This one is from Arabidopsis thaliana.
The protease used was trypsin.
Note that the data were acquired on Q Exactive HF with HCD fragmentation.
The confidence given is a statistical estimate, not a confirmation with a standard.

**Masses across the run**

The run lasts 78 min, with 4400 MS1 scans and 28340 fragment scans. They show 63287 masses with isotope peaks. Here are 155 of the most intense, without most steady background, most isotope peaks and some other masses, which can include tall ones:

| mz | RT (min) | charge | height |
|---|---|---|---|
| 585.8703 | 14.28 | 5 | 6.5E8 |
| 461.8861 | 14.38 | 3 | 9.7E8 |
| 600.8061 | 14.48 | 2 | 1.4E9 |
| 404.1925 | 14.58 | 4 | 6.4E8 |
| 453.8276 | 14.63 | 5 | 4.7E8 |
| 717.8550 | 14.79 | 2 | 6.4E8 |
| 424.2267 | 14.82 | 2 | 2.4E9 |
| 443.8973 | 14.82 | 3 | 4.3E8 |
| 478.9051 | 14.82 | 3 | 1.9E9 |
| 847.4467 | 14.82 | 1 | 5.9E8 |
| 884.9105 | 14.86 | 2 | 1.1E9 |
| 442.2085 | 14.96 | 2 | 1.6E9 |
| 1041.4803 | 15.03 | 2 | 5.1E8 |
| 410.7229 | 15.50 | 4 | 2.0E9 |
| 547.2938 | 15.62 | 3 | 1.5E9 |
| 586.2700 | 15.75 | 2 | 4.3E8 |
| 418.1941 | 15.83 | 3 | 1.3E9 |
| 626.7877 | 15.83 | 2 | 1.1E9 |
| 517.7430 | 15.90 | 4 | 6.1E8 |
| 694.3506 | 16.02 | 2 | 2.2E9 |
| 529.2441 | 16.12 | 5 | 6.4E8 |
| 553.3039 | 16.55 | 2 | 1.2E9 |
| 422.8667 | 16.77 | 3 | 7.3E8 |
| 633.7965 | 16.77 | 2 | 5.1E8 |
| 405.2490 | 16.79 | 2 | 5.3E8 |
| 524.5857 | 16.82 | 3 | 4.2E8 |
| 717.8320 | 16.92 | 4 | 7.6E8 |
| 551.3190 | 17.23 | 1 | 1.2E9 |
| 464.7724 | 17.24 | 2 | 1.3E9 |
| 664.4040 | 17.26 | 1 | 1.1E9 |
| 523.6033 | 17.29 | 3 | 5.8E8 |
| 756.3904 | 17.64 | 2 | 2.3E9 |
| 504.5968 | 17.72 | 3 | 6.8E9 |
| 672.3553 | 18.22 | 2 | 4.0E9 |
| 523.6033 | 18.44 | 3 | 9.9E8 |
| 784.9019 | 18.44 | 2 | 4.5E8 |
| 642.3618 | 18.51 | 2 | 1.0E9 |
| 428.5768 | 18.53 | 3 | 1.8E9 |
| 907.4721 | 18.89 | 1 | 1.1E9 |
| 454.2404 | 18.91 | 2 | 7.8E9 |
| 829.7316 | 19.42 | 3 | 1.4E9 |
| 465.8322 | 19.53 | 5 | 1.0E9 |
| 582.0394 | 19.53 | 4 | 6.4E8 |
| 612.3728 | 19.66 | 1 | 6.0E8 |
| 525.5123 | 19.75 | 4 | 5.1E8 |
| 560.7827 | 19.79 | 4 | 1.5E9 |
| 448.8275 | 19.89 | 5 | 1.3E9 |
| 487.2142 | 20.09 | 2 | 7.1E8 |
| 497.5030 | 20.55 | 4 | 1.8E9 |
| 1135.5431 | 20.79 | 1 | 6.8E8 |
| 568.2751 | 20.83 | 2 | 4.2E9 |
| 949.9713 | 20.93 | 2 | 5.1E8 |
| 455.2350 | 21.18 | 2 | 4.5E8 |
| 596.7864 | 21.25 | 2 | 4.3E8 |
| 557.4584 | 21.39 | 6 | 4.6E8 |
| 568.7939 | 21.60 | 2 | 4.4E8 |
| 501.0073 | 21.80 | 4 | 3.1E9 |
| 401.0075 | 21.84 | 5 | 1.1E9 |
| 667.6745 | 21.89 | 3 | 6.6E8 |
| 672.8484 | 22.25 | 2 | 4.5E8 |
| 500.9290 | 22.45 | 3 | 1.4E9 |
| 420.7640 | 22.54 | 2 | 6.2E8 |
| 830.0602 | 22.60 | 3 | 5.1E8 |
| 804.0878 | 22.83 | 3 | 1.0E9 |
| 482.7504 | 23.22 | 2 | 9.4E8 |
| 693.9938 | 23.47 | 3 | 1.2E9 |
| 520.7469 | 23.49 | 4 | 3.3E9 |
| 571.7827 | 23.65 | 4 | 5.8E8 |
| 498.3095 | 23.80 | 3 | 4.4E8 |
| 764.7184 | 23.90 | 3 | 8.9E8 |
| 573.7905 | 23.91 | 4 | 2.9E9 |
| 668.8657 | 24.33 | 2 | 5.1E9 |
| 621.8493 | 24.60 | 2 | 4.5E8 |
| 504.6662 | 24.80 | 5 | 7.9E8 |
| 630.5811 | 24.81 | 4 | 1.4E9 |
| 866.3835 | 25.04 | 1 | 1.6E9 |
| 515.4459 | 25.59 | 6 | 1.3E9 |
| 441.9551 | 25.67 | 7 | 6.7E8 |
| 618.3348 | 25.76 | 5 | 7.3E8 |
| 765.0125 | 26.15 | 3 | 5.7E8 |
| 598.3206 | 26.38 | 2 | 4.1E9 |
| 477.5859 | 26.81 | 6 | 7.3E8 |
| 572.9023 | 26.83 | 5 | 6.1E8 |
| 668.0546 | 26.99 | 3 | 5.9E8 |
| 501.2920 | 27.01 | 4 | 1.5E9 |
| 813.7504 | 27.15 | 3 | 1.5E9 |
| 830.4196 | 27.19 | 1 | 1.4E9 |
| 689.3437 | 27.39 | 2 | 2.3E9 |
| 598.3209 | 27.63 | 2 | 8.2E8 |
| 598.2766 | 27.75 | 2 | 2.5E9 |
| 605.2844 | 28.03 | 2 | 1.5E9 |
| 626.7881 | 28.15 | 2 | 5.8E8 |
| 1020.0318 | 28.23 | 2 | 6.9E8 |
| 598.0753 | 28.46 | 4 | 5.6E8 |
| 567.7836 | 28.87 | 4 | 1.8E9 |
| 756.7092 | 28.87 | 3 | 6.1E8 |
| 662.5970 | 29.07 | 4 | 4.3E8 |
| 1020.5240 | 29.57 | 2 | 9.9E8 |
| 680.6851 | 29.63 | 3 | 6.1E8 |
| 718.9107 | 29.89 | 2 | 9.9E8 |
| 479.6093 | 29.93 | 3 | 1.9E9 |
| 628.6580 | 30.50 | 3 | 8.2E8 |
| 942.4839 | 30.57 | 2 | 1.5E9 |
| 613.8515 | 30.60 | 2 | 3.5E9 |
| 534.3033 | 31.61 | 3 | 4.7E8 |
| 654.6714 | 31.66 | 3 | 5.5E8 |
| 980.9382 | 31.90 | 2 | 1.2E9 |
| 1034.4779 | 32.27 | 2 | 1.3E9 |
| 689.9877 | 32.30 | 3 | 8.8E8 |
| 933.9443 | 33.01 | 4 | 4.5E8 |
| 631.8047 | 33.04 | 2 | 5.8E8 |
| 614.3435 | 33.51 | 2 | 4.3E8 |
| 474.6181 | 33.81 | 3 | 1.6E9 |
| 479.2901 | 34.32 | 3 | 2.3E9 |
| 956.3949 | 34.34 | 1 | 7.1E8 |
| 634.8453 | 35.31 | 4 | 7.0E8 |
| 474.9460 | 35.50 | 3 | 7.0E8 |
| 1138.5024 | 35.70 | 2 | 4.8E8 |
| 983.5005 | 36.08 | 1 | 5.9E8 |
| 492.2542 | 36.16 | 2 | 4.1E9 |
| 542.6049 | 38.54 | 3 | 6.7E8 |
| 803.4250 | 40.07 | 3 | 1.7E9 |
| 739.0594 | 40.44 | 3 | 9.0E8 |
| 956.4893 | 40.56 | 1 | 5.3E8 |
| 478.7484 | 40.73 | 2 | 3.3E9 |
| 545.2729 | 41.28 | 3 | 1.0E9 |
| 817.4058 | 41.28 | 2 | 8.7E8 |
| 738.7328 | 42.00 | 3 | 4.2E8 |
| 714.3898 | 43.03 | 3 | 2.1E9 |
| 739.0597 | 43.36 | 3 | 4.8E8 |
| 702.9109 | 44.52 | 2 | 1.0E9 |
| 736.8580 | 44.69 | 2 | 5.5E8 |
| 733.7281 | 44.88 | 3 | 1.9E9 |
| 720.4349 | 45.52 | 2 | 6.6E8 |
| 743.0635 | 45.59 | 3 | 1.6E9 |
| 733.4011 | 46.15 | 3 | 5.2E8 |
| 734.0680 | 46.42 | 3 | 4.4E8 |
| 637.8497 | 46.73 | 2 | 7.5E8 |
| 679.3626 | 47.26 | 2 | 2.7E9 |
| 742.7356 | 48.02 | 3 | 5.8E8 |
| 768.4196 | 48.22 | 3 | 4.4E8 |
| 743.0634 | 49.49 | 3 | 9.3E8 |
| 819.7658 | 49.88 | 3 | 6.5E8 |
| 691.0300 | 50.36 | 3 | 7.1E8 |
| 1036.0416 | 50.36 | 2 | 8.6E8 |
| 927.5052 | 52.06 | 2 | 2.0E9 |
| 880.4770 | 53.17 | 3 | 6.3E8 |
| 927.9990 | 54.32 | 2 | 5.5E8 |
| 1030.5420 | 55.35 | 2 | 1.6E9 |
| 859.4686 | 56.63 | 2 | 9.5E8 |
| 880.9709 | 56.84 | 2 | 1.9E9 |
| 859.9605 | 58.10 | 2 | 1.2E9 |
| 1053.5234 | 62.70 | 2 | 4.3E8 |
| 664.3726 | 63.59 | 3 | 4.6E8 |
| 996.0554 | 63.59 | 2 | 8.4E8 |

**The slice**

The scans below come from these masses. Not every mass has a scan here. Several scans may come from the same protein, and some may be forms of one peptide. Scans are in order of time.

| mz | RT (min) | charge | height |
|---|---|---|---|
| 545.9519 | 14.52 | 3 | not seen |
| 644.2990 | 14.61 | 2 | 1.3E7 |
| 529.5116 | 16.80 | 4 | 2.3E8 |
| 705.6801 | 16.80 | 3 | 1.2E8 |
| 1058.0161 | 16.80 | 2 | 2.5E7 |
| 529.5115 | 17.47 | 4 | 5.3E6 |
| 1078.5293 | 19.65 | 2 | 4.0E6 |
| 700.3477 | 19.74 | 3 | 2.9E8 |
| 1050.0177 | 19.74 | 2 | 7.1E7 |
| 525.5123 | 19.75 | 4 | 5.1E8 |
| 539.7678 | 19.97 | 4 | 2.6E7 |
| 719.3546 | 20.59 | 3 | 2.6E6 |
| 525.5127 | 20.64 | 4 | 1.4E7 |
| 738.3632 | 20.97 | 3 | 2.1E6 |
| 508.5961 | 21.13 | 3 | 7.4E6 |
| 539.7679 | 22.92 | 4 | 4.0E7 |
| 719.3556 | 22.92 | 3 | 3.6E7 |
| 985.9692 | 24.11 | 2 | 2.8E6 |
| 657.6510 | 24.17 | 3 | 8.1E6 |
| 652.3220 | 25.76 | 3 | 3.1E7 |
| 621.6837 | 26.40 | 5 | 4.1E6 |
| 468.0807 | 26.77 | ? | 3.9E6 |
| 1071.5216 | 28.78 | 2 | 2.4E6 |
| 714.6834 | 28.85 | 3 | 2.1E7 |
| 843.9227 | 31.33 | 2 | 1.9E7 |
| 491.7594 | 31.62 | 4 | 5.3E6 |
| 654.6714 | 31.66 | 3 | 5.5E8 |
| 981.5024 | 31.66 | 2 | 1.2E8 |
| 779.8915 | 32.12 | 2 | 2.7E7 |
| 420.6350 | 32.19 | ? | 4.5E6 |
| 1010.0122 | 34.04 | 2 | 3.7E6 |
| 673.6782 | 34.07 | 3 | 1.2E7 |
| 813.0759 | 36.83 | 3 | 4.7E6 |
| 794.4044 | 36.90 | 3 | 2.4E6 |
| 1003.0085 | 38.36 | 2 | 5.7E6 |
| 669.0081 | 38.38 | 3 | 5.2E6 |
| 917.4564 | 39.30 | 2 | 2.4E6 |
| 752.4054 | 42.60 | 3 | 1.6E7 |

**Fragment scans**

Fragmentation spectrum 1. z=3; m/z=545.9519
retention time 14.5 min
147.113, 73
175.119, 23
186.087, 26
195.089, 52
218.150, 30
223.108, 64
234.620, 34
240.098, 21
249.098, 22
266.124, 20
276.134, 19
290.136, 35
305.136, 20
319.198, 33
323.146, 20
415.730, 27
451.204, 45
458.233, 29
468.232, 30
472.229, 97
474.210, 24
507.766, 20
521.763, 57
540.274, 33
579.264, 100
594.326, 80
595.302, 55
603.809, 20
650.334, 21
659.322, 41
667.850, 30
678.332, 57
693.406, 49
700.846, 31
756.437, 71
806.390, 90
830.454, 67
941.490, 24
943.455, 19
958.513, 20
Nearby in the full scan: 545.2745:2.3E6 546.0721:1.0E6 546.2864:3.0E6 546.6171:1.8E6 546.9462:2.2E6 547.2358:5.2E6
Interpreted peaks:
147.113: y1
186.087: int. GQ
195.089: b2
218.150: y2
266.124: int. QH
276.134: int. FQ
290.136: b5(2+)
305.136: b3-18
319.198: y3
323.146: b3
415.730: y7(2+)
451.204: b4
472.229: b8(2+)
521.763: b9(2+)
540.274: p-17(3+)
579.264: b5
594.326: y5
595.302: b10(2+)
650.334: a6
659.322: b11(2+)
678.332: b6
700.846: b12-18(2+)
806.390: b7
830.454: y7
941.490: y8-17
943.455: b8
958.513: y8
Plausible peptides: {"HGQQQVQHVFQTAK": 0.99}

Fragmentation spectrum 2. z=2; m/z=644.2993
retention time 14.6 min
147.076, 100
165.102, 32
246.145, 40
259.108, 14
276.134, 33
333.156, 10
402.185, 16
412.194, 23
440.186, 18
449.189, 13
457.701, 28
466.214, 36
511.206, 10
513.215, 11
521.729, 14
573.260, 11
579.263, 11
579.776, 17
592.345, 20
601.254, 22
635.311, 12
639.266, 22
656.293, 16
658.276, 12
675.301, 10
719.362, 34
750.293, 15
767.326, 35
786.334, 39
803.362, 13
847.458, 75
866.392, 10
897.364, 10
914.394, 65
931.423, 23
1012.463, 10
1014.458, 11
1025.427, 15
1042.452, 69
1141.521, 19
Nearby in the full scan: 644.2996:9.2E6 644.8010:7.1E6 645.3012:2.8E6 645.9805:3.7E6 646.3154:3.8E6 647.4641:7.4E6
Interpreted peaks:
147.076: y1
246.145: y2
259.108: b2-17
276.134: b2
333.156: b3
449.189: b8-17(2+)
457.701: b8(2+)
513.215: b9-17(2+)
521.729: b9(2+)
573.260: a5
601.254: b5
658.276: b6
786.334: b7
897.364: b8-17
914.394: b8
1012.463: y9
1014.458: a9
1025.427: b9-17
1042.452: b9
1141.521: b10
Plausible peptides: {"FQGMHGQQQVQ": 0.99}

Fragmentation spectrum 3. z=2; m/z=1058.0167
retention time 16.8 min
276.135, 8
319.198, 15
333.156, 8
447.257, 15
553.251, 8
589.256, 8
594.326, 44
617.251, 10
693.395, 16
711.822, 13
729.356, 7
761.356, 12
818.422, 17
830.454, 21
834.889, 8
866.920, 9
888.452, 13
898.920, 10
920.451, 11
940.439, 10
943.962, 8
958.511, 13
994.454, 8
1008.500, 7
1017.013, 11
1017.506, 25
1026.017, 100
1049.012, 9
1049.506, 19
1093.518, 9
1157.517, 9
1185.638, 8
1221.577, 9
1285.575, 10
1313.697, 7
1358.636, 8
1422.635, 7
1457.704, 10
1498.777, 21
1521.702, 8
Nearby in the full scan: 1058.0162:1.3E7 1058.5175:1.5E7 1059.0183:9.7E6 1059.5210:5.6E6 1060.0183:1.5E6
Compared with scan 1, this peptide measures about 479.18 Da heavier. The peaks in common include that scan's y3, y5, y7 and y8. Moved by the same mass, divided by the ion's charge: scan 1's b6 to 1157.517 (b10 here), b7 to 1285.575 (b11 here), b8 to 1422.635 (b12 here), b8(2+) to 711.822 (b12(2+) here), b9(2+) to 761.356 (b13(2+) here).
Interpreted peaks:
276.135: b2
319.198: y3
333.156: b3
447.257: y4
553.251: b5-64
589.256: a5
594.326: y5
617.251: b5
693.395: y6
711.822: b12(2+)
761.356: b13(2+)
818.422: y14(2+)
830.454: y7
834.889: b14(2+)
888.452: y16-64(2+)
898.920: b15(2+)
920.451: y16(2+)
940.439: b16-18(2+)
958.511: y8
994.454: b9-64
1026.017: p-64(2+)
1049.012: p-18(2+)
1049.506: p-17(2+)
1093.518: b10-64
1157.517: b10
1185.638: y10
1221.577: b11-64
1285.575: b11
1313.697: y11
1358.636: b12-64
1422.635: b12
1457.704: b13-64
1498.777: y13
1521.702: b13
Plausible peptides: {"FQGM[Oxidation]HGQQQVQHVFQTAK": 0.99}

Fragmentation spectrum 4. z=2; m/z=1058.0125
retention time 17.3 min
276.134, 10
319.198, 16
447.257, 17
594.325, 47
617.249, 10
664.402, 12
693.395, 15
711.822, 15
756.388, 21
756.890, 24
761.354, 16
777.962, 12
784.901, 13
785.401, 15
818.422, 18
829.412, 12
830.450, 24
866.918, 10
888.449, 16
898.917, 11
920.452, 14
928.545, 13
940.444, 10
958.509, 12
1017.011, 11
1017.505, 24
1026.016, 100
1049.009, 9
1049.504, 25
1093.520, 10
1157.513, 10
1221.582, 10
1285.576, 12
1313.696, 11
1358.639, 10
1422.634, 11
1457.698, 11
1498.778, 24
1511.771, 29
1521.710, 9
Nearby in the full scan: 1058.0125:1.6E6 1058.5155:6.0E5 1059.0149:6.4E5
Same precursor as scan 3. The peaks in common include that scan's y5, y6, y7, y8, y11, y13, y14(2+) and y16(2+).
Interpreted peaks:
276.134: b2
319.198: y3
447.257: y4
594.325: y5
617.249: b5
693.395: y6
711.822: b12(2+)
761.354: b13(2+)
818.422: y14(2+)
830.450: y7
888.449: y16-64(2+)
898.917: b15(2+)
920.452: y16(2+)
940.444: b16-18(2+)
958.509: y8
1026.016: p-64(2+)
1049.009: p-18(2+)
1049.504: p-17(2+)
1093.520: b10-64
1157.513: b10
1221.582: b11-64
1285.576: b11
1313.696: y11
1358.639: b12-64
1422.634: b12
1457.698: b13-64
1498.778: y13
1521.710: b13
Plausible peptides: {"FQGM[Oxidation]HGQQQVQHVFQTAK": 0.99}

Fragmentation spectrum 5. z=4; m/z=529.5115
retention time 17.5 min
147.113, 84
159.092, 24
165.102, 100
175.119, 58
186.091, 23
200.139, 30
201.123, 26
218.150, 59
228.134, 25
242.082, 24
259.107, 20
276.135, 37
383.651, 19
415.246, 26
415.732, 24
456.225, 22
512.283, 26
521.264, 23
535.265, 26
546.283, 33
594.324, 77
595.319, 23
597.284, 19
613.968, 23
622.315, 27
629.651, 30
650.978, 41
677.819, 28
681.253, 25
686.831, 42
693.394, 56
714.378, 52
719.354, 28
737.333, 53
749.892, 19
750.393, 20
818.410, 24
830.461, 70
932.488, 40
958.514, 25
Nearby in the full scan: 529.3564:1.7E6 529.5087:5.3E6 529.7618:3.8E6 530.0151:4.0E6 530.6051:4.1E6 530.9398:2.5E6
Same neutral mass as scan 3, at another charge. Shared peaks include scan 3's b2, y5, y6 and y8.
Interpreted peaks:
147.113: y1
200.139: y2-18
201.123: y2-17
218.150: y2
259.107: b2-17
276.135: b2
415.732: y7(2+)
594.324: y5
613.968: y16(3+)
693.394: y6
749.892: y13(2+)
750.393: y13(2+) M+1
958.514: y8
Plausible peptides: {"FQGM[Oxidation]HGQQQVQHVFQTAK": 0.99}

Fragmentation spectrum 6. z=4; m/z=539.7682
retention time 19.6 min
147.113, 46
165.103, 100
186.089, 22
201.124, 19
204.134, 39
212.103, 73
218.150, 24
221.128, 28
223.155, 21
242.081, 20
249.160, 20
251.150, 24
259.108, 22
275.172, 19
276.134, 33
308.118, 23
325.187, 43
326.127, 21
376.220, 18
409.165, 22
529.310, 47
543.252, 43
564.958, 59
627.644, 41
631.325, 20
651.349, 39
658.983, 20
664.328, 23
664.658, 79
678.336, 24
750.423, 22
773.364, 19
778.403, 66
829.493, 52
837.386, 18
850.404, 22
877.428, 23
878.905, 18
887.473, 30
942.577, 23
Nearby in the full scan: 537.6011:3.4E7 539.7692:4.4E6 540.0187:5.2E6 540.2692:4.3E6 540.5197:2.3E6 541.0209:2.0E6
Interpreted peaks: nothing assigned
Plausible peptides: not identified

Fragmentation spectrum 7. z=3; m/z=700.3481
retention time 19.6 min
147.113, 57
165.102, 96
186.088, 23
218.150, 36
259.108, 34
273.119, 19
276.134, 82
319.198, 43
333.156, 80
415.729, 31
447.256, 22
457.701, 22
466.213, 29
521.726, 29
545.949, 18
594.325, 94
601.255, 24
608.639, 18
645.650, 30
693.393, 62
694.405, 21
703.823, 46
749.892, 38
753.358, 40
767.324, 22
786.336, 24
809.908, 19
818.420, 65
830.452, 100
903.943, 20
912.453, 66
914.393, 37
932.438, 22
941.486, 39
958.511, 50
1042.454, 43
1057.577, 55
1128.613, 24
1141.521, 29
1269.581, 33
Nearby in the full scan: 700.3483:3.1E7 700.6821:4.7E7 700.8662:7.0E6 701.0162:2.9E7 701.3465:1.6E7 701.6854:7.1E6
Relative to scan 4, this peptide measures about 15.99 Da lighter. Recurring here: that scan's b2, y3, y4, y5, y6, y7, y8 and y14(2+). Shifted by that mass, divided by the ion's charge: that scan's b5 to 601.255, b10 to 1141.521, b11 to 1269.581, b12(2+) to 703.823, b13(2+) to 753.358.
Interpreted peaks:
147.113: y1
186.088: int. QG
218.150: y2
259.108: b2-17
276.134: b2
319.198: y3
333.156: b3
415.729: y7(2+)
447.256: y4
457.701: b8(2+)
521.726: b9(2+)
594.325: y5
601.255: b5
608.639: y16(3+)
693.393: y6
703.823: b12(2+)
749.892: y13(2+)
753.358: b13(2+)
786.336: b7
809.908: y14-17(2+)
818.420: y14(2+)
830.452: y7
903.943: y16-17(2+)
912.453: y16(2+)
914.393: b8
932.438: b16-18(2+)
941.486: y8-17
958.511: y8
1042.454: b9
1057.577: y9
1141.521: b10
1269.581: b11
Plausible peptides: {"FQGMHGQQQVQHVFQTAK": 0.99}

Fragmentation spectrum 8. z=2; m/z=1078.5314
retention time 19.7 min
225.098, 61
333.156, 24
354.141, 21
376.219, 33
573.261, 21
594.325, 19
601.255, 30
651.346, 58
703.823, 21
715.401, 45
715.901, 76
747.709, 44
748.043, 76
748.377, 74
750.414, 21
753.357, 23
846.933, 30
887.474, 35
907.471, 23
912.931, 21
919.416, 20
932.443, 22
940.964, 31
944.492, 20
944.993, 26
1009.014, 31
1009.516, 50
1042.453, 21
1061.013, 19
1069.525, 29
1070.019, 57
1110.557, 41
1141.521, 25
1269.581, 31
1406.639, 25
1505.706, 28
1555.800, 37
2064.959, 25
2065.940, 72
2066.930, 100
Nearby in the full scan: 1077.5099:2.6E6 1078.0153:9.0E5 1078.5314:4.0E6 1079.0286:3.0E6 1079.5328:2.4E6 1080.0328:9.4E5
Interpreted peaks: nothing assigned
Plausible peptides: none found

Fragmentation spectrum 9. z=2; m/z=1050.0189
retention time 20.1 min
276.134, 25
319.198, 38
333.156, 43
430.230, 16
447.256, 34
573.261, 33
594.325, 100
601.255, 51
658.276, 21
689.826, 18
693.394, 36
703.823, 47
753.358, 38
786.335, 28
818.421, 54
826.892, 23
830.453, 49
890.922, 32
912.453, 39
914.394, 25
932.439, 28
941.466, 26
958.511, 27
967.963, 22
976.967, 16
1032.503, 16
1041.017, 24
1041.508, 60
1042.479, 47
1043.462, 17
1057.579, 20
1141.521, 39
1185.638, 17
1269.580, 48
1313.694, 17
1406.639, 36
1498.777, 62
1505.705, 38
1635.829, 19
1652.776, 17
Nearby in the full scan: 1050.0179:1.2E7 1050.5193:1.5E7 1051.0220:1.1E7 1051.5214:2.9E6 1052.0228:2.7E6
The same neutral mass as scan 7, at another charge. Shared peaks include scan 7's y4, y5, y6, y7, y8, y9, y14(2+) and y16(2+).
Interpreted peaks:
276.134: b2
319.198: y3
333.156: b3
430.230: y4-17
447.256: y4
573.261: a5
594.325: y5
601.255: b5
658.276: b6
693.394: y6
703.823: b12(2+)
753.358: b13(2+)
786.335: b7
818.421: y14(2+)
826.892: b14(2+)
830.453: y7
890.922: b15(2+)
912.453: y16(2+)
914.394: b8
932.439: b16-18(2+)
958.511: y8
967.963: b17-18(2+)
976.967: b17(2+)
1041.017: p-18(2+)
1041.508: p-17(2+)
1057.579: y9
1141.521: b10
1185.638: y10
1269.580: b11
1313.694: y11
1406.639: b12
1498.777: y13
1505.705: b13
1635.829: y14
1652.776: b14
Plausible peptides: {"FQGMHGQQQVQHVFQTAK": 0.99}

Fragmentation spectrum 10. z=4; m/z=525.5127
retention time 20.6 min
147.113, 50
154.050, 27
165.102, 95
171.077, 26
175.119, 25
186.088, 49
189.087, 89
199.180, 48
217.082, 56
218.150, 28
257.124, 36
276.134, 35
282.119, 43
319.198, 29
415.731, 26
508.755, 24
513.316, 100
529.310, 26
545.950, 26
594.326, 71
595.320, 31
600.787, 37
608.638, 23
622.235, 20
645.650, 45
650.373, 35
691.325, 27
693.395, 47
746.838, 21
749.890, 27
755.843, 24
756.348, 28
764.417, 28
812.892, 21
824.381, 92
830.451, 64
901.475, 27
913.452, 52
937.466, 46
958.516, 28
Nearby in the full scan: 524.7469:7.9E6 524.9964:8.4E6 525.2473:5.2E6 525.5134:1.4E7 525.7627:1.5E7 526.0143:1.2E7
The same neutral mass as scan 7, in a different charge state. Shared peaks include scan 7's y3, y5, y6, y7, y7(2+), y8, y13(2+) and y16(3+).
Interpreted peaks:
147.113: y1
218.150: y2
276.134: b2
319.198: y3
415.731: y7(2+)
545.950: y14(3+)
594.326: y5
608.638: y16(3+)
693.395: y6
749.890: y13(2+)
830.451: y7
958.516: y8
Plausible peptides: {"FQGMHGQQQVQHVFQTAK": 0.99}

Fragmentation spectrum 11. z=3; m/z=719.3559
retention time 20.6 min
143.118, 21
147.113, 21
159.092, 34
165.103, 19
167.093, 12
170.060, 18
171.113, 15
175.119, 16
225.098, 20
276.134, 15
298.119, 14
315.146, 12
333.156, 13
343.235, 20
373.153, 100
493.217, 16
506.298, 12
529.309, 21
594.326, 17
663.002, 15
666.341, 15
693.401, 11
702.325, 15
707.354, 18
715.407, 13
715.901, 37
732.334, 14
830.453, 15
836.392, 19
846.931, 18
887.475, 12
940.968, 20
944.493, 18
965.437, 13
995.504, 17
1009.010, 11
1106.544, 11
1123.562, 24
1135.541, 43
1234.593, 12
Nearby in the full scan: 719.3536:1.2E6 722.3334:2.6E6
Interpreted peaks:
147.113: y1
276.134: b2
315.146: b3-18
333.156: b3
594.326: y5
732.334: b12(2+)
846.931: y14(2+)
887.475: y7
940.968: y16(2+)
Plausible peptides: {"FQGMHGQQQVQH[Carbamidomethyl]VFQTAK": 0.20, "FQGMH[Carbamidomethyl]GQQQVQHVFQTAK": 0.15}
The peaks do not settle the modification site.

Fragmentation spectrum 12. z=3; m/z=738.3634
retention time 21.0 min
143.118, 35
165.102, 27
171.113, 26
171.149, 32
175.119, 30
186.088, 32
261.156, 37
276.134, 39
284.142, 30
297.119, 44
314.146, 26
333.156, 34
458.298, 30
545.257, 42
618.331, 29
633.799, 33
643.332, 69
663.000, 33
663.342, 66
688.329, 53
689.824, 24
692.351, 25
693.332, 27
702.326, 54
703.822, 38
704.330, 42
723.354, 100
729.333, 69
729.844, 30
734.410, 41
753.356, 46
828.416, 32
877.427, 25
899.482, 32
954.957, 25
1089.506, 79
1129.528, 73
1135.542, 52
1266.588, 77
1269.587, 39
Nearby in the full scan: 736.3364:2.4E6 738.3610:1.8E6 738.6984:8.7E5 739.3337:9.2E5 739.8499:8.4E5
Against scan 9, the neutral mass is about 114.05 Da heavier. Recurring here: that scan's b2, b3, b11, b12(2+) and b13(2+).
Interpreted peaks:
261.156: y2
276.134: b2
333.156: b3
703.822: b12(2+)
704.330: b12(2+) M+1
753.356: b13(2+)
1269.587: b11
Plausible peptides: {"FQGMHGQQQVQHVFQTAKN": 0.80}

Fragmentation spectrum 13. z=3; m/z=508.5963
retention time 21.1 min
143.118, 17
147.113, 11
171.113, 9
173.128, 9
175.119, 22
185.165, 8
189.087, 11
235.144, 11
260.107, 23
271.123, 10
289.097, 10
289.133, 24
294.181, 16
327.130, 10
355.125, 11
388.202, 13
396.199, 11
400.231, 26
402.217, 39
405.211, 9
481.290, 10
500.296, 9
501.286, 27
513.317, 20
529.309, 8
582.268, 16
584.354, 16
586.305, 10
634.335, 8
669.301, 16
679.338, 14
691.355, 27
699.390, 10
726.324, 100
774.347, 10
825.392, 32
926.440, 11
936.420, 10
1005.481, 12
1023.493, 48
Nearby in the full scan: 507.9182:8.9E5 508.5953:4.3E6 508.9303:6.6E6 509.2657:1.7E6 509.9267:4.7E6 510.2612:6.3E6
Interpreted peaks:
147.113: y1
260.107: b2
289.097: int. C[Carbamidomethyl]Q
289.133: int. C[Carbamidomethyl]K
294.181: y2
388.202: b3
402.217: int. C[Carbamidomethyl]KI
405.211: y3-17
501.286: b4
582.268: y4
669.301: y5
699.390: b6
726.324: y6
825.392: y7
926.440: y8
1005.481: y9-18
1023.493: y9
Plausible peptides: {"VC[Carbamidomethyl]KIPTVGSC[Carbamidomethyl]QFK": 0.99}

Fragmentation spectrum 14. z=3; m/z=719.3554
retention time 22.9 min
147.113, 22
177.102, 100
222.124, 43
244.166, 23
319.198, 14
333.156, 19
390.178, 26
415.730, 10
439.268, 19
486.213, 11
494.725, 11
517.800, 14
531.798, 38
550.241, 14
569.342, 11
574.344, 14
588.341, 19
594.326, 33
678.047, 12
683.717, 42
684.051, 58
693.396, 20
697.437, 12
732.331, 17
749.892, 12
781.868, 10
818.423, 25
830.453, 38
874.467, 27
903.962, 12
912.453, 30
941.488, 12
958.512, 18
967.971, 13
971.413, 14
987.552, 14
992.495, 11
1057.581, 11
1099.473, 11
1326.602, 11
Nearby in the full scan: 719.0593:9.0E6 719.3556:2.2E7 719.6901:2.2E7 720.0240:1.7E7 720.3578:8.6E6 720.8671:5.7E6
Compared with scan 9, this peptide measures about 57.02 Da heavier. Shared peaks include scan 9's y3, y5, y6, y7, y8, y9, y14(2+) and y16(2+). Moved by the same mass, divided by the ion's charge: that scan's b2 to 333.156, b3 to 390.178, b8 to 971.413, b11 to 1326.602, b12(2+) to 732.331.
Interpreted peaks:
147.113: y1
177.102: a1
319.198: y3
333.156: b2
390.178: b3
415.730: y7(2+)
486.213: b8(2+)
550.241: b9(2+)
594.326: y5
693.396: y6
732.331: b12(2+)
749.892: y13(2+)
781.868: b13(2+)
818.423: y14(2+)
830.453: y7
912.453: y16(2+)
941.488: y8-17
958.512: y8
967.971: y17-17(2+)
971.413: b8
1057.581: y9
1099.473: b9
1326.602: b11
Plausible peptides: {"[Carbamidomethyl]-FQGMHGQQQVQHVFQTAK": 0.65}

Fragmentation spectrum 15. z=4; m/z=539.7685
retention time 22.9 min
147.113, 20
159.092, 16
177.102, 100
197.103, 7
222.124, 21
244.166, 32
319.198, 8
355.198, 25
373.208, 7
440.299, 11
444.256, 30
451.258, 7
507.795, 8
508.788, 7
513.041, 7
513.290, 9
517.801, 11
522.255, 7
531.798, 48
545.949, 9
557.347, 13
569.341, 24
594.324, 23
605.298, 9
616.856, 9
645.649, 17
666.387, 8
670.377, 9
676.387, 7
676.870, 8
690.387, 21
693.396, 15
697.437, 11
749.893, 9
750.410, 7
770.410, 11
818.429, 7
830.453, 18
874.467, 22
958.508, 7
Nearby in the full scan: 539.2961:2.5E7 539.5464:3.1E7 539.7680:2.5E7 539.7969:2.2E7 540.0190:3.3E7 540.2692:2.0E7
Interpreted peaks:
147.113: y1
177.102: a1
319.198: y3
545.949: y14(3+)
594.324: y5
693.396: y6
749.893: y13(2+)
818.429: y14(2+)
830.453: y7
958.508: y8
Plausible peptides: {"[Carbamidomethyl]-FQGMHGQQQVQHVFQTAK": 0.30}

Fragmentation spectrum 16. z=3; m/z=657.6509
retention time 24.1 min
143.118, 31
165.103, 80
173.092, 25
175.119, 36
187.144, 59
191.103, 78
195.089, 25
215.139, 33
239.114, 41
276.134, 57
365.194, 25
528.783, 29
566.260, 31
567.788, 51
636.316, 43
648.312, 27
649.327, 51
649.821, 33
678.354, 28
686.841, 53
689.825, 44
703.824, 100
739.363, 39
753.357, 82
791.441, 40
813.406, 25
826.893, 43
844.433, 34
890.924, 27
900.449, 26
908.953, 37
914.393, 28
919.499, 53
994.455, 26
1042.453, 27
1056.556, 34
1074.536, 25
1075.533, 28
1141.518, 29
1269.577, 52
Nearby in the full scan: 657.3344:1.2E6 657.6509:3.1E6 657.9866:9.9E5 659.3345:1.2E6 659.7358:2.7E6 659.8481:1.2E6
Against scan 7, this peptide measures about 128.09 Da lighter. Recurring here: scan 7's b2, b8, b9, b10, b11, b12(2+) and b13(2+). Shifted by that mass: scan 7's y3 to 191.103 (y2 here).
Interpreted peaks:
173.092: y2-18
191.103: y2
276.134: b2
365.194: int. VQH
703.824: b12(2+)
753.357: b13(2+)
826.893: b14(2+)
890.924: b15(2+)
914.393: b8
1042.453: b9
1141.518: b10
1269.577: b11
Plausible peptides: {"FQGMHGQQQVQHVFQTA": 0.99}

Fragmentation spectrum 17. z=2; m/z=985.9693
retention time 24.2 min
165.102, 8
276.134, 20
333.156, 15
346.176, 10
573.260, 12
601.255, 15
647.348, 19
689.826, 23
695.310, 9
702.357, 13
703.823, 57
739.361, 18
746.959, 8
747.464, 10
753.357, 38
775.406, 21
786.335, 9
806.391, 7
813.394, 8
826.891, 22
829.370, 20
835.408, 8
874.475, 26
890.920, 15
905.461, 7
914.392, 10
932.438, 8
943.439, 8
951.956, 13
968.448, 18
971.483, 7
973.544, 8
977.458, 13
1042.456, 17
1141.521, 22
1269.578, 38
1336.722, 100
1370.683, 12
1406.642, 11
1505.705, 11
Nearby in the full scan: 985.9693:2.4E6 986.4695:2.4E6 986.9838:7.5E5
The same neutral mass as scan 16, in a different charge state and at about the same time. Recurring here: that scan's b8, b9, b10, b11, b12(2+), b13(2+), b14(2+) and b15(2+).
Interpreted peaks:
276.134: b2
333.156: b3
573.260: a5
601.255: b5
695.310: b12-17(2+)
702.357: y6
703.823: b12(2+)
753.357: b13(2+)
786.335: b7
813.394: y7-17
826.891: b14(2+)
890.920: b15(2+)
914.392: b8
932.438: b16-18(2+)
977.458: p-17(2+)
1042.456: b9
1141.521: b10
1269.578: b11
1370.683: y12
1406.642: b12
1505.705: b13
Plausible peptides: {"FQGMHGQQQVQHVFQTA": 0.99}

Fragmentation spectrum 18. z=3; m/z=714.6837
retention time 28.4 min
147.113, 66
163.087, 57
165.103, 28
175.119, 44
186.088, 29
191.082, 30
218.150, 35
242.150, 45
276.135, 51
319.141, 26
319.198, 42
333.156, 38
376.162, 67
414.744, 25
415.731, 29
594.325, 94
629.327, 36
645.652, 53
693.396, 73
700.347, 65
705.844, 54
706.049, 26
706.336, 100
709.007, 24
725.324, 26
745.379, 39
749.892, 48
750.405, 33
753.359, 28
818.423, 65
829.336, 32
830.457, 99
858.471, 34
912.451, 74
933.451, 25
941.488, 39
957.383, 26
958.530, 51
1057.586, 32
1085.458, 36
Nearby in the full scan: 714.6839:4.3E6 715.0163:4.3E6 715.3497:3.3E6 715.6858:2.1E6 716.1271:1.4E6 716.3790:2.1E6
Compared with scan 9, the neutral mass is about 43.01 Da heavier. The peaks in common include scan 9's y3, y5, y6, y7, y9, y14(2+) and y16(2+). Moved by the same mass, divided by the ion's charge: that scan's b2 to 319.141, b3 to 376.162, b7 to 829.336, b12(2+) to 725.324.
Interpreted peaks:
147.113: y1
163.087: a1
186.088: int. QG
191.082: b1
218.150: y2
276.135: int. FQ
319.141: b2
319.198: y3
376.162: b3
415.731: y7(2+)
594.325: y5
693.396: y6
709.007: p-17(3+)
725.324: b12(2+)
749.892: y13(2+)
818.423: y14(2+)
829.336: b7
830.457: y7
912.451: y16(2+)
941.488: y8-17
1057.586: y9
1085.458: b9
Plausible peptides: {"[Carbamyl]-FQGMHGQQQVQHVFQTAK": 0.90}

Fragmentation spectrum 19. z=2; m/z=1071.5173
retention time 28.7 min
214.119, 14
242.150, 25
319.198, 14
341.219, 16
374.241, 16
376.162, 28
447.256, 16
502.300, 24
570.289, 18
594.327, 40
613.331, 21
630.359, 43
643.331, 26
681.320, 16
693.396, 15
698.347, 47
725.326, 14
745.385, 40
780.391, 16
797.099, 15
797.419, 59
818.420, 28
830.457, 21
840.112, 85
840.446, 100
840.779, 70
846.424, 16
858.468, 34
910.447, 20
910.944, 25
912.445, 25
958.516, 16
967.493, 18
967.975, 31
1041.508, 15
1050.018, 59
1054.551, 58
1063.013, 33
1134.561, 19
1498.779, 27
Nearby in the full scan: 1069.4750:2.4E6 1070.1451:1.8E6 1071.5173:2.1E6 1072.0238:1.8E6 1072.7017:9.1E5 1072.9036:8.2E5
Same neutral mass as scan 18, at another charge and at about the same time. The peaks in common include that scan's b3, b12(2+), y3, y5, y6, y7, y14(2+) and y16(2+).
Interpreted peaks:
319.198: y3
376.162: b3
447.256: y4
594.327: y5
693.396: y6
725.326: b12(2+)
818.420: y14(2+)
830.457: y7
912.445: y16(2+)
958.516: y8
967.975: y17-17(2+)
1063.013: p-17(2+)
1498.779: y13
Plausible peptides: {"[Carbamyl]-FQGMHGQQQVQHVFQTAK": 0.75}

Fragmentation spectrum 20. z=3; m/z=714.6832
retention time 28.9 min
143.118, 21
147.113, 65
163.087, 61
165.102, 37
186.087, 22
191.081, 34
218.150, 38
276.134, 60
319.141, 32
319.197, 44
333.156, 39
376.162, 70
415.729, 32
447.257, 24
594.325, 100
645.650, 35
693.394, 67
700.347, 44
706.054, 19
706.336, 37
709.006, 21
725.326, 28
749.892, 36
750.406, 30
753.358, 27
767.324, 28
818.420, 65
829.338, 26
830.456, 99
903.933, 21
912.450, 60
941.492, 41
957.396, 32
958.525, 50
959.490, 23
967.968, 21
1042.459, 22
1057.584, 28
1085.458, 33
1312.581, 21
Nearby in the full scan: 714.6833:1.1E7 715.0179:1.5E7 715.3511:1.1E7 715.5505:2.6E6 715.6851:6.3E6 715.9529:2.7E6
Same precursor as scan 18. Recurring here: scan 18's y5, y6, y7, y7(2+), y9, y13(2+), y14(2+) and y16(2+).
Interpreted peaks:
147.113: y1
163.087: a1
186.087: int. QG
191.081: b1
218.150: y2
276.134: int. FQ
319.141: b2
319.197: y3
376.162: b3
415.729: y7(2+)
447.257: y4
594.325: y5
693.394: y6
709.006: p-17(3+)
725.326: b12(2+)
749.892: y13(2+)
818.420: y14(2+)
829.338: b7
830.456: y7
903.933: y16-17(2+)
912.450: y16(2+)
941.492: y8-17
957.396: b8
967.968: y17-17(2+)
1057.584: y9
1085.458: b9
1312.581: b11
Plausible peptides: {"[Carbamyl]-FQGMHGQQQVQHVFQTAK": 0.85}

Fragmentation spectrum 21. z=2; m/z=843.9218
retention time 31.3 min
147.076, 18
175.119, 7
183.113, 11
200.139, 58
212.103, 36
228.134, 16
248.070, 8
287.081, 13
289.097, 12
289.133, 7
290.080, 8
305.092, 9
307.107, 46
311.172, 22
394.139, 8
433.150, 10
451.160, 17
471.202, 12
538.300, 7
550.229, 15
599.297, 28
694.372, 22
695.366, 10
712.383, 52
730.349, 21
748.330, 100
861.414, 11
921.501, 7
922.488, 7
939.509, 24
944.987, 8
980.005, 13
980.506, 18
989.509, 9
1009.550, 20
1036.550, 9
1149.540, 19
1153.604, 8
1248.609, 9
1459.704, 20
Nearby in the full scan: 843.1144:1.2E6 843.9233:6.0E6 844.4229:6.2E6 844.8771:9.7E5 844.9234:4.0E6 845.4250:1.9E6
Interpreted peaks:
147.076: y1
200.139: a2
212.103: int. PN
228.134: b2
248.070: int. SC[Carbamidomethyl]
287.081: int. GSC[Carbamidomethyl]-18
289.097: y2-18
289.133: int. C[Carbamidomethyl]K
290.080: y2-17
305.092: int. GSC[Carbamidomethyl]
307.107: y2
311.172: int. PNV
394.139: y3
433.150: y4-18
451.160: y4
471.202: int. PNVC[Carbamidomethyl]
538.300: b5
550.229: y5
599.297: int. PNVC[Carbamidomethyl]K
712.383: int. PNVC[Carbamidomethyl]KI
730.349: y13(2+)
748.330: y7
861.414: y8
921.501: b8-18
922.488: b8-17
939.509: b8
989.509: y9
1149.540: y10
1248.609: y11
1459.704: y13
Plausible peptides: {"NLPNVC[Carbamidomethyl]KIPTVGSC[Carbamidomethyl]Q": 0.99}

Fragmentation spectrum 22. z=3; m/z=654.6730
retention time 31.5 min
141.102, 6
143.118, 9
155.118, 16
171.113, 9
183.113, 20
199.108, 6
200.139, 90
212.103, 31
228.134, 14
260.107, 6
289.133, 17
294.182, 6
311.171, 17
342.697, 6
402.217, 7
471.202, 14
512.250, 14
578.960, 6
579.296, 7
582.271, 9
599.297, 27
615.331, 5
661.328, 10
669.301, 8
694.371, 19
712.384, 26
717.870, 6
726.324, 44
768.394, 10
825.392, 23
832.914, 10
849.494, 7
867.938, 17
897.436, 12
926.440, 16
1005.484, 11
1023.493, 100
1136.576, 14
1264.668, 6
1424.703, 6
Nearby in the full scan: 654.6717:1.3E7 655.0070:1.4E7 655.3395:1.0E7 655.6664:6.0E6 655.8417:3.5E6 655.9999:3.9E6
Compared with scan 21, this peptide measures about 275.17 Da heavier. Shared peaks include scan 21's b2. Moved by the same mass: scan 21's y2 to 582.271 (y4 here), y3 to 669.301 (y5 here), y4 to 726.324 (y6 here), y5 to 825.392 (y7 here), y7 to 1023.493 (y9 here).
Interpreted peaks:
171.113: int. PT-28
199.108: int. PT
200.139: a2
212.103: int. PN
228.134: b2
260.107: int. VC[Carbamidomethyl]
289.133: int. C[Carbamidomethyl]K
294.182: y2
311.171: int. PNV
402.217: int. C[Carbamidomethyl]KI
471.202: int. PNVC[Carbamidomethyl]
512.250: y9(2+)
578.960: y15(3+)
579.296: y15(3+) M+1
582.271: y4
599.297: int. PNVC[Carbamidomethyl]K
669.301: y5
712.384: int. PNVC[Carbamidomethyl]KI
726.324: y6
825.392: y7
867.938: y15(2+)
926.440: y8
1005.484: y9-18
1023.493: y9
1136.576: y10
1264.668: y11
1424.703: y12
Plausible peptides: {"NLPNVC[Carbamidomethyl]KIPTVGSC[Carbamidomethyl]QFK": 0.99}

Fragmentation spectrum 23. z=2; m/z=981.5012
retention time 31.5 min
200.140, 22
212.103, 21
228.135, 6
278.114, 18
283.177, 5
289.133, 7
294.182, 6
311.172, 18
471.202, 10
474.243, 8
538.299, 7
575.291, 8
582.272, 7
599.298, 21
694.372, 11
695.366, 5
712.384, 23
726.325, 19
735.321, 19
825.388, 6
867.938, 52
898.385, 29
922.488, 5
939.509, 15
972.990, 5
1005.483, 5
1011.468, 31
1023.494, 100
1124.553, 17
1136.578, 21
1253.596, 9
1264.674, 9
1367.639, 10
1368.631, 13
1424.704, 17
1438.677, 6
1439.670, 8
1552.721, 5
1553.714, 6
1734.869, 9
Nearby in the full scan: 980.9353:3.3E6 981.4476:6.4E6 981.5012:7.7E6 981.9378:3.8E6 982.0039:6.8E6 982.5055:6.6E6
The same neutral mass as scan 22, in a different charge state and at about the same time. Shared peaks include scan 22's y4, y6, y7, y9, y10, y11, y12 and y15(2+).
Interpreted peaks:
200.140: a2
212.103: int. PN
228.135: b2
289.133: int. C[Carbamidomethyl]K
294.182: y2
311.172: int. PNV
471.202: int. PNVC[Carbamidomethyl]
538.299: b5
582.272: y4
599.298: int. PNVC[Carbamidomethyl]K
712.384: int. PNVC[Carbamidomethyl]KI
726.325: y6
825.388: y7
867.938: y15(2+)
922.488: b8-17
939.509: b8
972.990: p-17(2+)
1005.483: y9-18
1023.494: y9
1136.578: y10
1264.674: y11
1424.704: y12
1734.869: y15
Plausible peptides: {"NLPNVC[Carbamidomethyl]KIPTVGSC[Carbamidomethyl]QFK": 0.99}
Looks chimeric with: YNMNANEILYC[Carbamidomethyl]TGGQGR, charge 2, m/z 980.94; its peaks: b2 278.114, y5 474.243, y6 575.291, y7 735.321, y8 898.385, y9 1011.468, y10 1124.553, y11 1253.596, y12 1367.639, y13 1438.677, y14 1552.721

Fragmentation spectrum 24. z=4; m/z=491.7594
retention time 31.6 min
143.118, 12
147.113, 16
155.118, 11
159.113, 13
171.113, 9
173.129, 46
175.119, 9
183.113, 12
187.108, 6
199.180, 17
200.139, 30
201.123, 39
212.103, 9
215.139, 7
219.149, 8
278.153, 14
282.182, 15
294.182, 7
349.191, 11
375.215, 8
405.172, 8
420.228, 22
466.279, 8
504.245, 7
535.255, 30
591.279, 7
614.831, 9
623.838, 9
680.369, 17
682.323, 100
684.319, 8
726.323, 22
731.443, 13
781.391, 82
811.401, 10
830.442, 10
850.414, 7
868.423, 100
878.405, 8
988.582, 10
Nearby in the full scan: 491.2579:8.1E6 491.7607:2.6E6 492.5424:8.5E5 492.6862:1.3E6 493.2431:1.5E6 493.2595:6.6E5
Interpreted peaks:
147.113: y1
200.139: a2
294.182: y2
623.838: y11-18(2+)
726.323: y6
Plausible peptides: {"NLPNVC[Carbamidomethyl]KIPTVGSC[Carbamidomethyl]QFK picked at isotope +2": 0.50}

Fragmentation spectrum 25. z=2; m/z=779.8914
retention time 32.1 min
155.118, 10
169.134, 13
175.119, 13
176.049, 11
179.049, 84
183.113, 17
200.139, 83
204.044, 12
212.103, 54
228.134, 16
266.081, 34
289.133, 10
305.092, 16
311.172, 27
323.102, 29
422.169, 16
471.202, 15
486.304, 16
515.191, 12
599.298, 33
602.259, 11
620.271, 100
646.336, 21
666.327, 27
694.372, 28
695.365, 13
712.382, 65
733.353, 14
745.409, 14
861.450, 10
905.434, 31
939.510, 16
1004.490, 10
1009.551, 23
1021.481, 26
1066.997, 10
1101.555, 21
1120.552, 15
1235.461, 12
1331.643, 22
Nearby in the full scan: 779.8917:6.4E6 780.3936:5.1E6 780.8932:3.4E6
Relative to scan 21, this peptide measures about 128.06 Da lighter. Shared peaks include that scan's b2 and b8. Moved by the same mass: that scan's y2 to 179.049 (y1 here), y3 to 266.081 (y2 here), y4 to 323.102 (y3 here), y5 to 422.169 (y4 here), y7 to 620.271 (y6 here).
Interpreted peaks:
179.049: y1
200.139: a2
212.103: int. PN
228.134: b2
266.081: y2
289.133: int. C[Carbamidomethyl]K
305.092: y3-18
311.172: int. PNV
323.102: y3
422.169: y4
471.202: int. PNVC[Carbamidomethyl]
599.298: int. PNVC[Carbamidomethyl]K
602.259: y6-18
620.271: y6
666.327: y12(2+)
712.382: int. PNVC[Carbamidomethyl]KI
733.353: y7
861.450: y8
939.510: b8
1021.481: y9
1120.552: y10
1331.643: y12
Plausible peptides: {"NLPNVC[Carbamidomethyl]KIPTVGSC[Carbamidomethyl]": 0.99}

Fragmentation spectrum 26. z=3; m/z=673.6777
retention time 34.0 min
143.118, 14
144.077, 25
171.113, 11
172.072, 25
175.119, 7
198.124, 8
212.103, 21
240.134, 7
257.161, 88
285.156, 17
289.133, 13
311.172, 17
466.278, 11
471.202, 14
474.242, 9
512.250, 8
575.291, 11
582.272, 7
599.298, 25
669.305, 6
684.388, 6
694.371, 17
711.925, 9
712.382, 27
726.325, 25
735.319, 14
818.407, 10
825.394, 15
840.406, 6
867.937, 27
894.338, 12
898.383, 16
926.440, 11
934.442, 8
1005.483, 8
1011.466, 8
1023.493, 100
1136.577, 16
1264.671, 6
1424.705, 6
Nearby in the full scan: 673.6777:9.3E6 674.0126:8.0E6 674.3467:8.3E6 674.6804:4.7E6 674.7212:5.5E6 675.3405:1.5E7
Compared with scan 22, this peptide measures about 57.01 Da heavier. Recurring here: scan 22's y7, y8, y9, y9(2+), y10, y11, y12 and y15(2+). Moved by the same mass: that scan's b2 to 285.156.
Interpreted peaks:
144.077: a1
172.072: b1
212.103: int. PN
257.161: a2
285.156: b2
289.133: int. C[Carbamidomethyl]K
311.172: int. PNV
471.202: int. PNVC[Carbamidomethyl]
512.250: y9(2+)
582.272: y4
599.298: int. PNVC[Carbamidomethyl]K
669.305: y5
712.382: int. PNVC[Carbamidomethyl]KI
726.325: y6
825.394: y7
867.937: y15(2+)
926.440: y8
1005.483: y9-18
1023.493: y9
1136.577: y10
1264.671: y11
1424.705: y12
Plausible peptides: {"[Carbamidomethyl]-NLPNVC[Carbamidomethyl]KIPTVGSC[Carbamidomethyl]QFK": 0.90}

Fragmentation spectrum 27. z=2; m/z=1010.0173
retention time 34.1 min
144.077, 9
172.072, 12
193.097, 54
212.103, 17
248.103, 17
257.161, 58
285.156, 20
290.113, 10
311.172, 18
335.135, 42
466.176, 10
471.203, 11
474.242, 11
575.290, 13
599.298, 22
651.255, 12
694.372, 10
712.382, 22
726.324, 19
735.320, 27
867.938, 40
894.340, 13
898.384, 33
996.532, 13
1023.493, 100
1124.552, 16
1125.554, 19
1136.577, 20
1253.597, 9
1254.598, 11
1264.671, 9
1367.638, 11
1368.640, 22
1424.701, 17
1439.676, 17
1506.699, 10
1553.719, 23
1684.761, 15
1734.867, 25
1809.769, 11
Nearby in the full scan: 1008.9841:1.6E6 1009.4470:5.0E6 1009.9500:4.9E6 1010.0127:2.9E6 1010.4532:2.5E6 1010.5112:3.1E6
Interpreted peaks:
144.077: a1
172.072: b1
212.103: int. PN
257.161: a2
285.156: b2
311.172: int. PNV
471.203: int. PNVC[Carbamidomethyl]
599.298: int. PNVC[Carbamidomethyl]K
712.382: int. PNVC[Carbamidomethyl]KI
726.324: y6
867.938: y15(2+)
996.532: b8
1023.493: y9
1136.577: y10
1264.671: y11
1424.701: y12
1734.867: y15
Plausible peptides: {"[Carbamidomethyl]-NLPNVC[Carbamidomethyl]KIPTVGSC[Carbamidomethyl]QFK": 0.40}

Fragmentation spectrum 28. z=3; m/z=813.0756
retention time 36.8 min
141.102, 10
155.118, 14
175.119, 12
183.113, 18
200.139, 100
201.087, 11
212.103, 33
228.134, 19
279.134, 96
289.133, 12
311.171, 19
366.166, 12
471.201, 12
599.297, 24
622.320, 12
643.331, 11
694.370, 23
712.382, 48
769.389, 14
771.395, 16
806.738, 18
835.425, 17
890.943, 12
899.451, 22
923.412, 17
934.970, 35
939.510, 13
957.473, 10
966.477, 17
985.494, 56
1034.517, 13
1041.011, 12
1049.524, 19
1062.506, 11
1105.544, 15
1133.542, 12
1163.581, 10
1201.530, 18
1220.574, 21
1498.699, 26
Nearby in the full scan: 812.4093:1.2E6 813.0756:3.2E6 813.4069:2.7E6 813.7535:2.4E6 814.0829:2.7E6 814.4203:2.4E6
Interpreted peaks:
200.139: a2
228.134: b2
279.134: y2
311.171: int. PNV
366.166: y3
471.201: int. PNVC[Carbamidomethyl]
599.297: int. PNVC[Carbamidomethyl]K
622.320: y5
712.382: int. PNVC[Carbamidomethyl]KI
769.389: y6
899.451: b16-18(2+)
939.510: b8
1105.544: y19(2+)
1201.530: y10
1498.699: y13
Plausible peptides: {"NLPNVC[Carbamidomethyl]KIPTVGSC[Carbamidomethyl]QFK[Carbamidomethyl]ASPY": 0.40}

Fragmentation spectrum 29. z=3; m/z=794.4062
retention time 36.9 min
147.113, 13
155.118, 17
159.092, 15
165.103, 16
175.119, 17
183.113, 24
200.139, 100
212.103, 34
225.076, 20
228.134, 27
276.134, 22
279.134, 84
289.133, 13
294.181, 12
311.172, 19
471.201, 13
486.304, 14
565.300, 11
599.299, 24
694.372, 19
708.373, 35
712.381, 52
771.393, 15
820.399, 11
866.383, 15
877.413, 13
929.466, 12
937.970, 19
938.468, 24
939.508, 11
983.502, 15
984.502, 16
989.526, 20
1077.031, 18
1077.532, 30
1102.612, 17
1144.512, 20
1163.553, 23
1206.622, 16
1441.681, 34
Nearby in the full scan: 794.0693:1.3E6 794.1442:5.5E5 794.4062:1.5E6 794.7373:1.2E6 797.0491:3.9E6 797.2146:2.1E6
Interpreted peaks:
200.139: a2
228.134: b2
279.134: y2
311.172: int. PNV
471.201: int. PNVC[Carbamidomethyl]
565.300: y5
599.299: int. PNVC[Carbamidomethyl]K
712.381: int. PNVC[Carbamidomethyl]KI
939.508: b8
1077.031: y19(2+)
1077.532: y19(2+) M+1
1144.512: y10
1441.681: y13
Plausible peptides: {"NLPNVC[Carbamidomethyl]KIPTVGSC[Carbamidomethyl]QFKASPY picked at isotope +1": 0.90}

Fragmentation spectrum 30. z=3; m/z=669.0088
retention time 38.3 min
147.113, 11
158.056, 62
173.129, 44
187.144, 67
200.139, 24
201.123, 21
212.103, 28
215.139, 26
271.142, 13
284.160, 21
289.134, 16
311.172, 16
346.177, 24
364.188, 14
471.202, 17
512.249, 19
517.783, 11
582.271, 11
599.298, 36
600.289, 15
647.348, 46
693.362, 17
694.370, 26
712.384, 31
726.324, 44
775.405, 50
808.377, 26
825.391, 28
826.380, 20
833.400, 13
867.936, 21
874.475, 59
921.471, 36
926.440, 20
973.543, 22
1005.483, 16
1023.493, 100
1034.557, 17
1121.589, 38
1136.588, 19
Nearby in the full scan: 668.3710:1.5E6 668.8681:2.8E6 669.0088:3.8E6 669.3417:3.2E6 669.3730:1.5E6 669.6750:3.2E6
Compared with scan 26, the neutral mass is about 14.01 Da lighter. The peaks in common include scan 26's y4, y6, y7, y8, y9, y9(2+), y10 and y15(2+). Moved by the same mass: scan 26's b2 to 271.142.
Interpreted peaks:
147.113: y1
158.056: b1
271.142: b2
311.172: int. PNV
471.202: int. PNVC[Carbamidomethyl]
512.249: y9(2+)
582.271: y4
599.298: int. PNVC[Carbamidomethyl]K
712.384: int. PNVC[Carbamidomethyl]KI
726.324: y6
825.391: y7
867.936: y15(2+)
926.440: y8
1005.483: y9-18
1023.493: y9
1136.588: y10
Plausible peptides: {"[Carbamyl]-NLPNVC[Carbamidomethyl]KIPTVGSC[Carbamidomethyl]QFK": 0.90}

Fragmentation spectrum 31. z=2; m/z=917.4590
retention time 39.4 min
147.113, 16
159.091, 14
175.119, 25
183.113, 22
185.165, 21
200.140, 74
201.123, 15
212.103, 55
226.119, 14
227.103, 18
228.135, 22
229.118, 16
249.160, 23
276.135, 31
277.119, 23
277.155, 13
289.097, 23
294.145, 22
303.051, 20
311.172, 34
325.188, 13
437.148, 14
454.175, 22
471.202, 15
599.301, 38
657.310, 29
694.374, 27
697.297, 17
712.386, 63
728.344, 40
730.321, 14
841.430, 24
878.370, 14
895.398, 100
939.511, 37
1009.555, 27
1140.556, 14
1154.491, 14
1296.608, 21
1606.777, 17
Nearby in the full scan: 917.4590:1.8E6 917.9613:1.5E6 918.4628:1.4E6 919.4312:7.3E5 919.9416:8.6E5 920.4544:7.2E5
Compared with scan 23, this peptide measures about 128.08 Da lighter. The peaks in common include scan 23's b2 and b8. Shifted by that mass: scan 23's y7 to 697.297 (y6 here), y9 to 895.398 (y8 here), y12 to 1296.608 (y11 here), y15 to 1606.777 (y14 here).
Interpreted peaks:
200.140: a2
228.135: b2
276.135: y2-18
277.119: y2-17
294.145: y2
311.172: int. PNV
325.188: b3
437.148: y3-17
454.175: y3
471.202: int. PNVC[Carbamidomethyl]
599.301: int. PNVC[Carbamidomethyl]K
697.297: y6
712.386: int. PNVC[Carbamidomethyl]KI
878.370: y8-17
895.398: y8
939.511: b8
1296.608: y11
1606.777: y14
Plausible peptides: {"NLPNVC[Carbamidomethyl]KIPTVGSC[Carbamidomethyl]QF": 0.90}

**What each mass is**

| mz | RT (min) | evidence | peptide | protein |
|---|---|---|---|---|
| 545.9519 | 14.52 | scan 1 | HGQQQVQHVFQTAK | SESA5 |
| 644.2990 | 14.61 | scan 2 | FQGMHGQQQVQ | SESA5 |
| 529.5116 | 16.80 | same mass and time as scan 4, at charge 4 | FQGM[Oxidation]HGQQQVQHVFQTAK | SESA5 |
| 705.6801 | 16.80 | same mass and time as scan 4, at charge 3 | FQGM[Oxidation]HGQQQVQHVFQTAK | SESA5 |
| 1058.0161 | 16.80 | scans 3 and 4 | FQGM[Oxidation]HGQQQVQHVFQTAK | SESA5 |
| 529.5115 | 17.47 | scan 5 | FQGM[Oxidation]HGQQQVQHVFQTAK | SESA5 |
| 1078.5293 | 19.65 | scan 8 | unlabelled | - |
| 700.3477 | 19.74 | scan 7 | FQGMHGQQQVQHVFQTAK | SESA5 |
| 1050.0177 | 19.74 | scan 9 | FQGMHGQQQVQHVFQTAK | SESA5 |
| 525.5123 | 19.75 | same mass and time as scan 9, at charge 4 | FQGMHGQQQVQHVFQTAK | SESA5 |
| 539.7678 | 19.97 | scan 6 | unlabelled | - |
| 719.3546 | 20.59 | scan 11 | FQGMHGQQQVQH[Carbamidomethyl]VFQTAK (only a guess) | SESA5, if the peptide is right |
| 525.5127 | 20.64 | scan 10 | FQGMHGQQQVQHVFQTAK | SESA5 |
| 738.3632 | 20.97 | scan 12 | FQGMHGQQQVQHVFQTAKN (uncertain) | SESA5, if the peptide is right |
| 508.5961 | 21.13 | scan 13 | VC[Carbamidomethyl]KIPTVGSC[Carbamidomethyl]QFK | SESA5 |
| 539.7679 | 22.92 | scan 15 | [Carbamidomethyl]-FQGMHGQQQVQHVFQTAK (only a guess) | SESA5, if the peptide is right |
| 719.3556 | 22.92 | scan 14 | [Carbamidomethyl]-FQGMHGQQQVQHVFQTAK (uncertain) | SESA5, if the peptide is right |
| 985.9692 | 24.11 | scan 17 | FQGMHGQQQVQHVFQTA | SESA5 |
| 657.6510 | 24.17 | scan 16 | FQGMHGQQQVQHVFQTA | SESA5 |
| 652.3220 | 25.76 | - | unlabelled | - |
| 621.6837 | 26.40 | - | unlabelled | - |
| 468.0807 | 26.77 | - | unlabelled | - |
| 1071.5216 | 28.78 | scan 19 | [Carbamyl]-FQGMHGQQQVQHVFQTAK (uncertain) | SESA5, if the peptide is right |
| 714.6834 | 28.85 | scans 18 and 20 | [Carbamyl]-FQGMHGQQQVQHVFQTAK | SESA5 |
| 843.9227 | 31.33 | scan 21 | NLPNVC[Carbamidomethyl]KIPTVGSC[Carbamidomethyl]Q | SESA5 |
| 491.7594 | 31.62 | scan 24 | NLPNVC[Carbamidomethyl]KIPTVGSC[Carbamidomethyl]QFK picked at isotope +2 (only a guess) | SESA5, if the peptide is right |
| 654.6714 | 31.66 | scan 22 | NLPNVC[Carbamidomethyl]KIPTVGSC[Carbamidomethyl]QFK | SESA5 |
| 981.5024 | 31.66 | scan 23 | NLPNVC[Carbamidomethyl]KIPTVGSC[Carbamidomethyl]QFK | SESA5 |
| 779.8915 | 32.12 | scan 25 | NLPNVC[Carbamidomethyl]KIPTVGSC[Carbamidomethyl] | SESA5 |
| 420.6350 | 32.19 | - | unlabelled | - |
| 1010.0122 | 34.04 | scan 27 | [Carbamidomethyl]-NLPNVC[Carbamidomethyl]KIPTVGSC[Carbamidomethyl]QFK (only a guess) | SESA5, if the peptide is right |
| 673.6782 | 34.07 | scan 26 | [Carbamidomethyl]-NLPNVC[Carbamidomethyl]KIPTVGSC[Carbamidomethyl]QFK | SESA5 |
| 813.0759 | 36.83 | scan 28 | NLPNVC[Carbamidomethyl]KIPTVGSC[Carbamidomethyl]QFK[Carbamidomethyl]ASPY (only a guess) | SESA5, if the peptide is right |
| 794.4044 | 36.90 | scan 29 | NLPNVC[Carbamidomethyl]KIPTVGSC[Carbamidomethyl]QFKASPY picked at isotope +1 | SESA5 |
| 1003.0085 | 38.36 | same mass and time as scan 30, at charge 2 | [Carbamyl]-NLPNVC[Carbamidomethyl]KIPTVGSC[Carbamidomethyl]QFK | SESA5 |
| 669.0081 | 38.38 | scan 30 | [Carbamyl]-NLPNVC[Carbamidomethyl]KIPTVGSC[Carbamidomethyl]QFK | SESA5 |
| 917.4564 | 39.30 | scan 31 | NLPNVC[Carbamidomethyl]KIPTVGSC[Carbamidomethyl]QF | SESA5 |
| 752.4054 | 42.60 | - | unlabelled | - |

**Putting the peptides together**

- Scans 1, 2, 3, 4, 5, 7, 9, 10, 13, 16, 17, 18, 20, 21, 22, 23, 25, 26, 29, 30 and 31: 10 peptides of 2S seed storage protein 5 (SESA5, Q9FH31). These scans cover residues 127-165 of its 165 residues. Scans 11, 12, 14, 15, 19, 24, 27 and 28 may belong here too.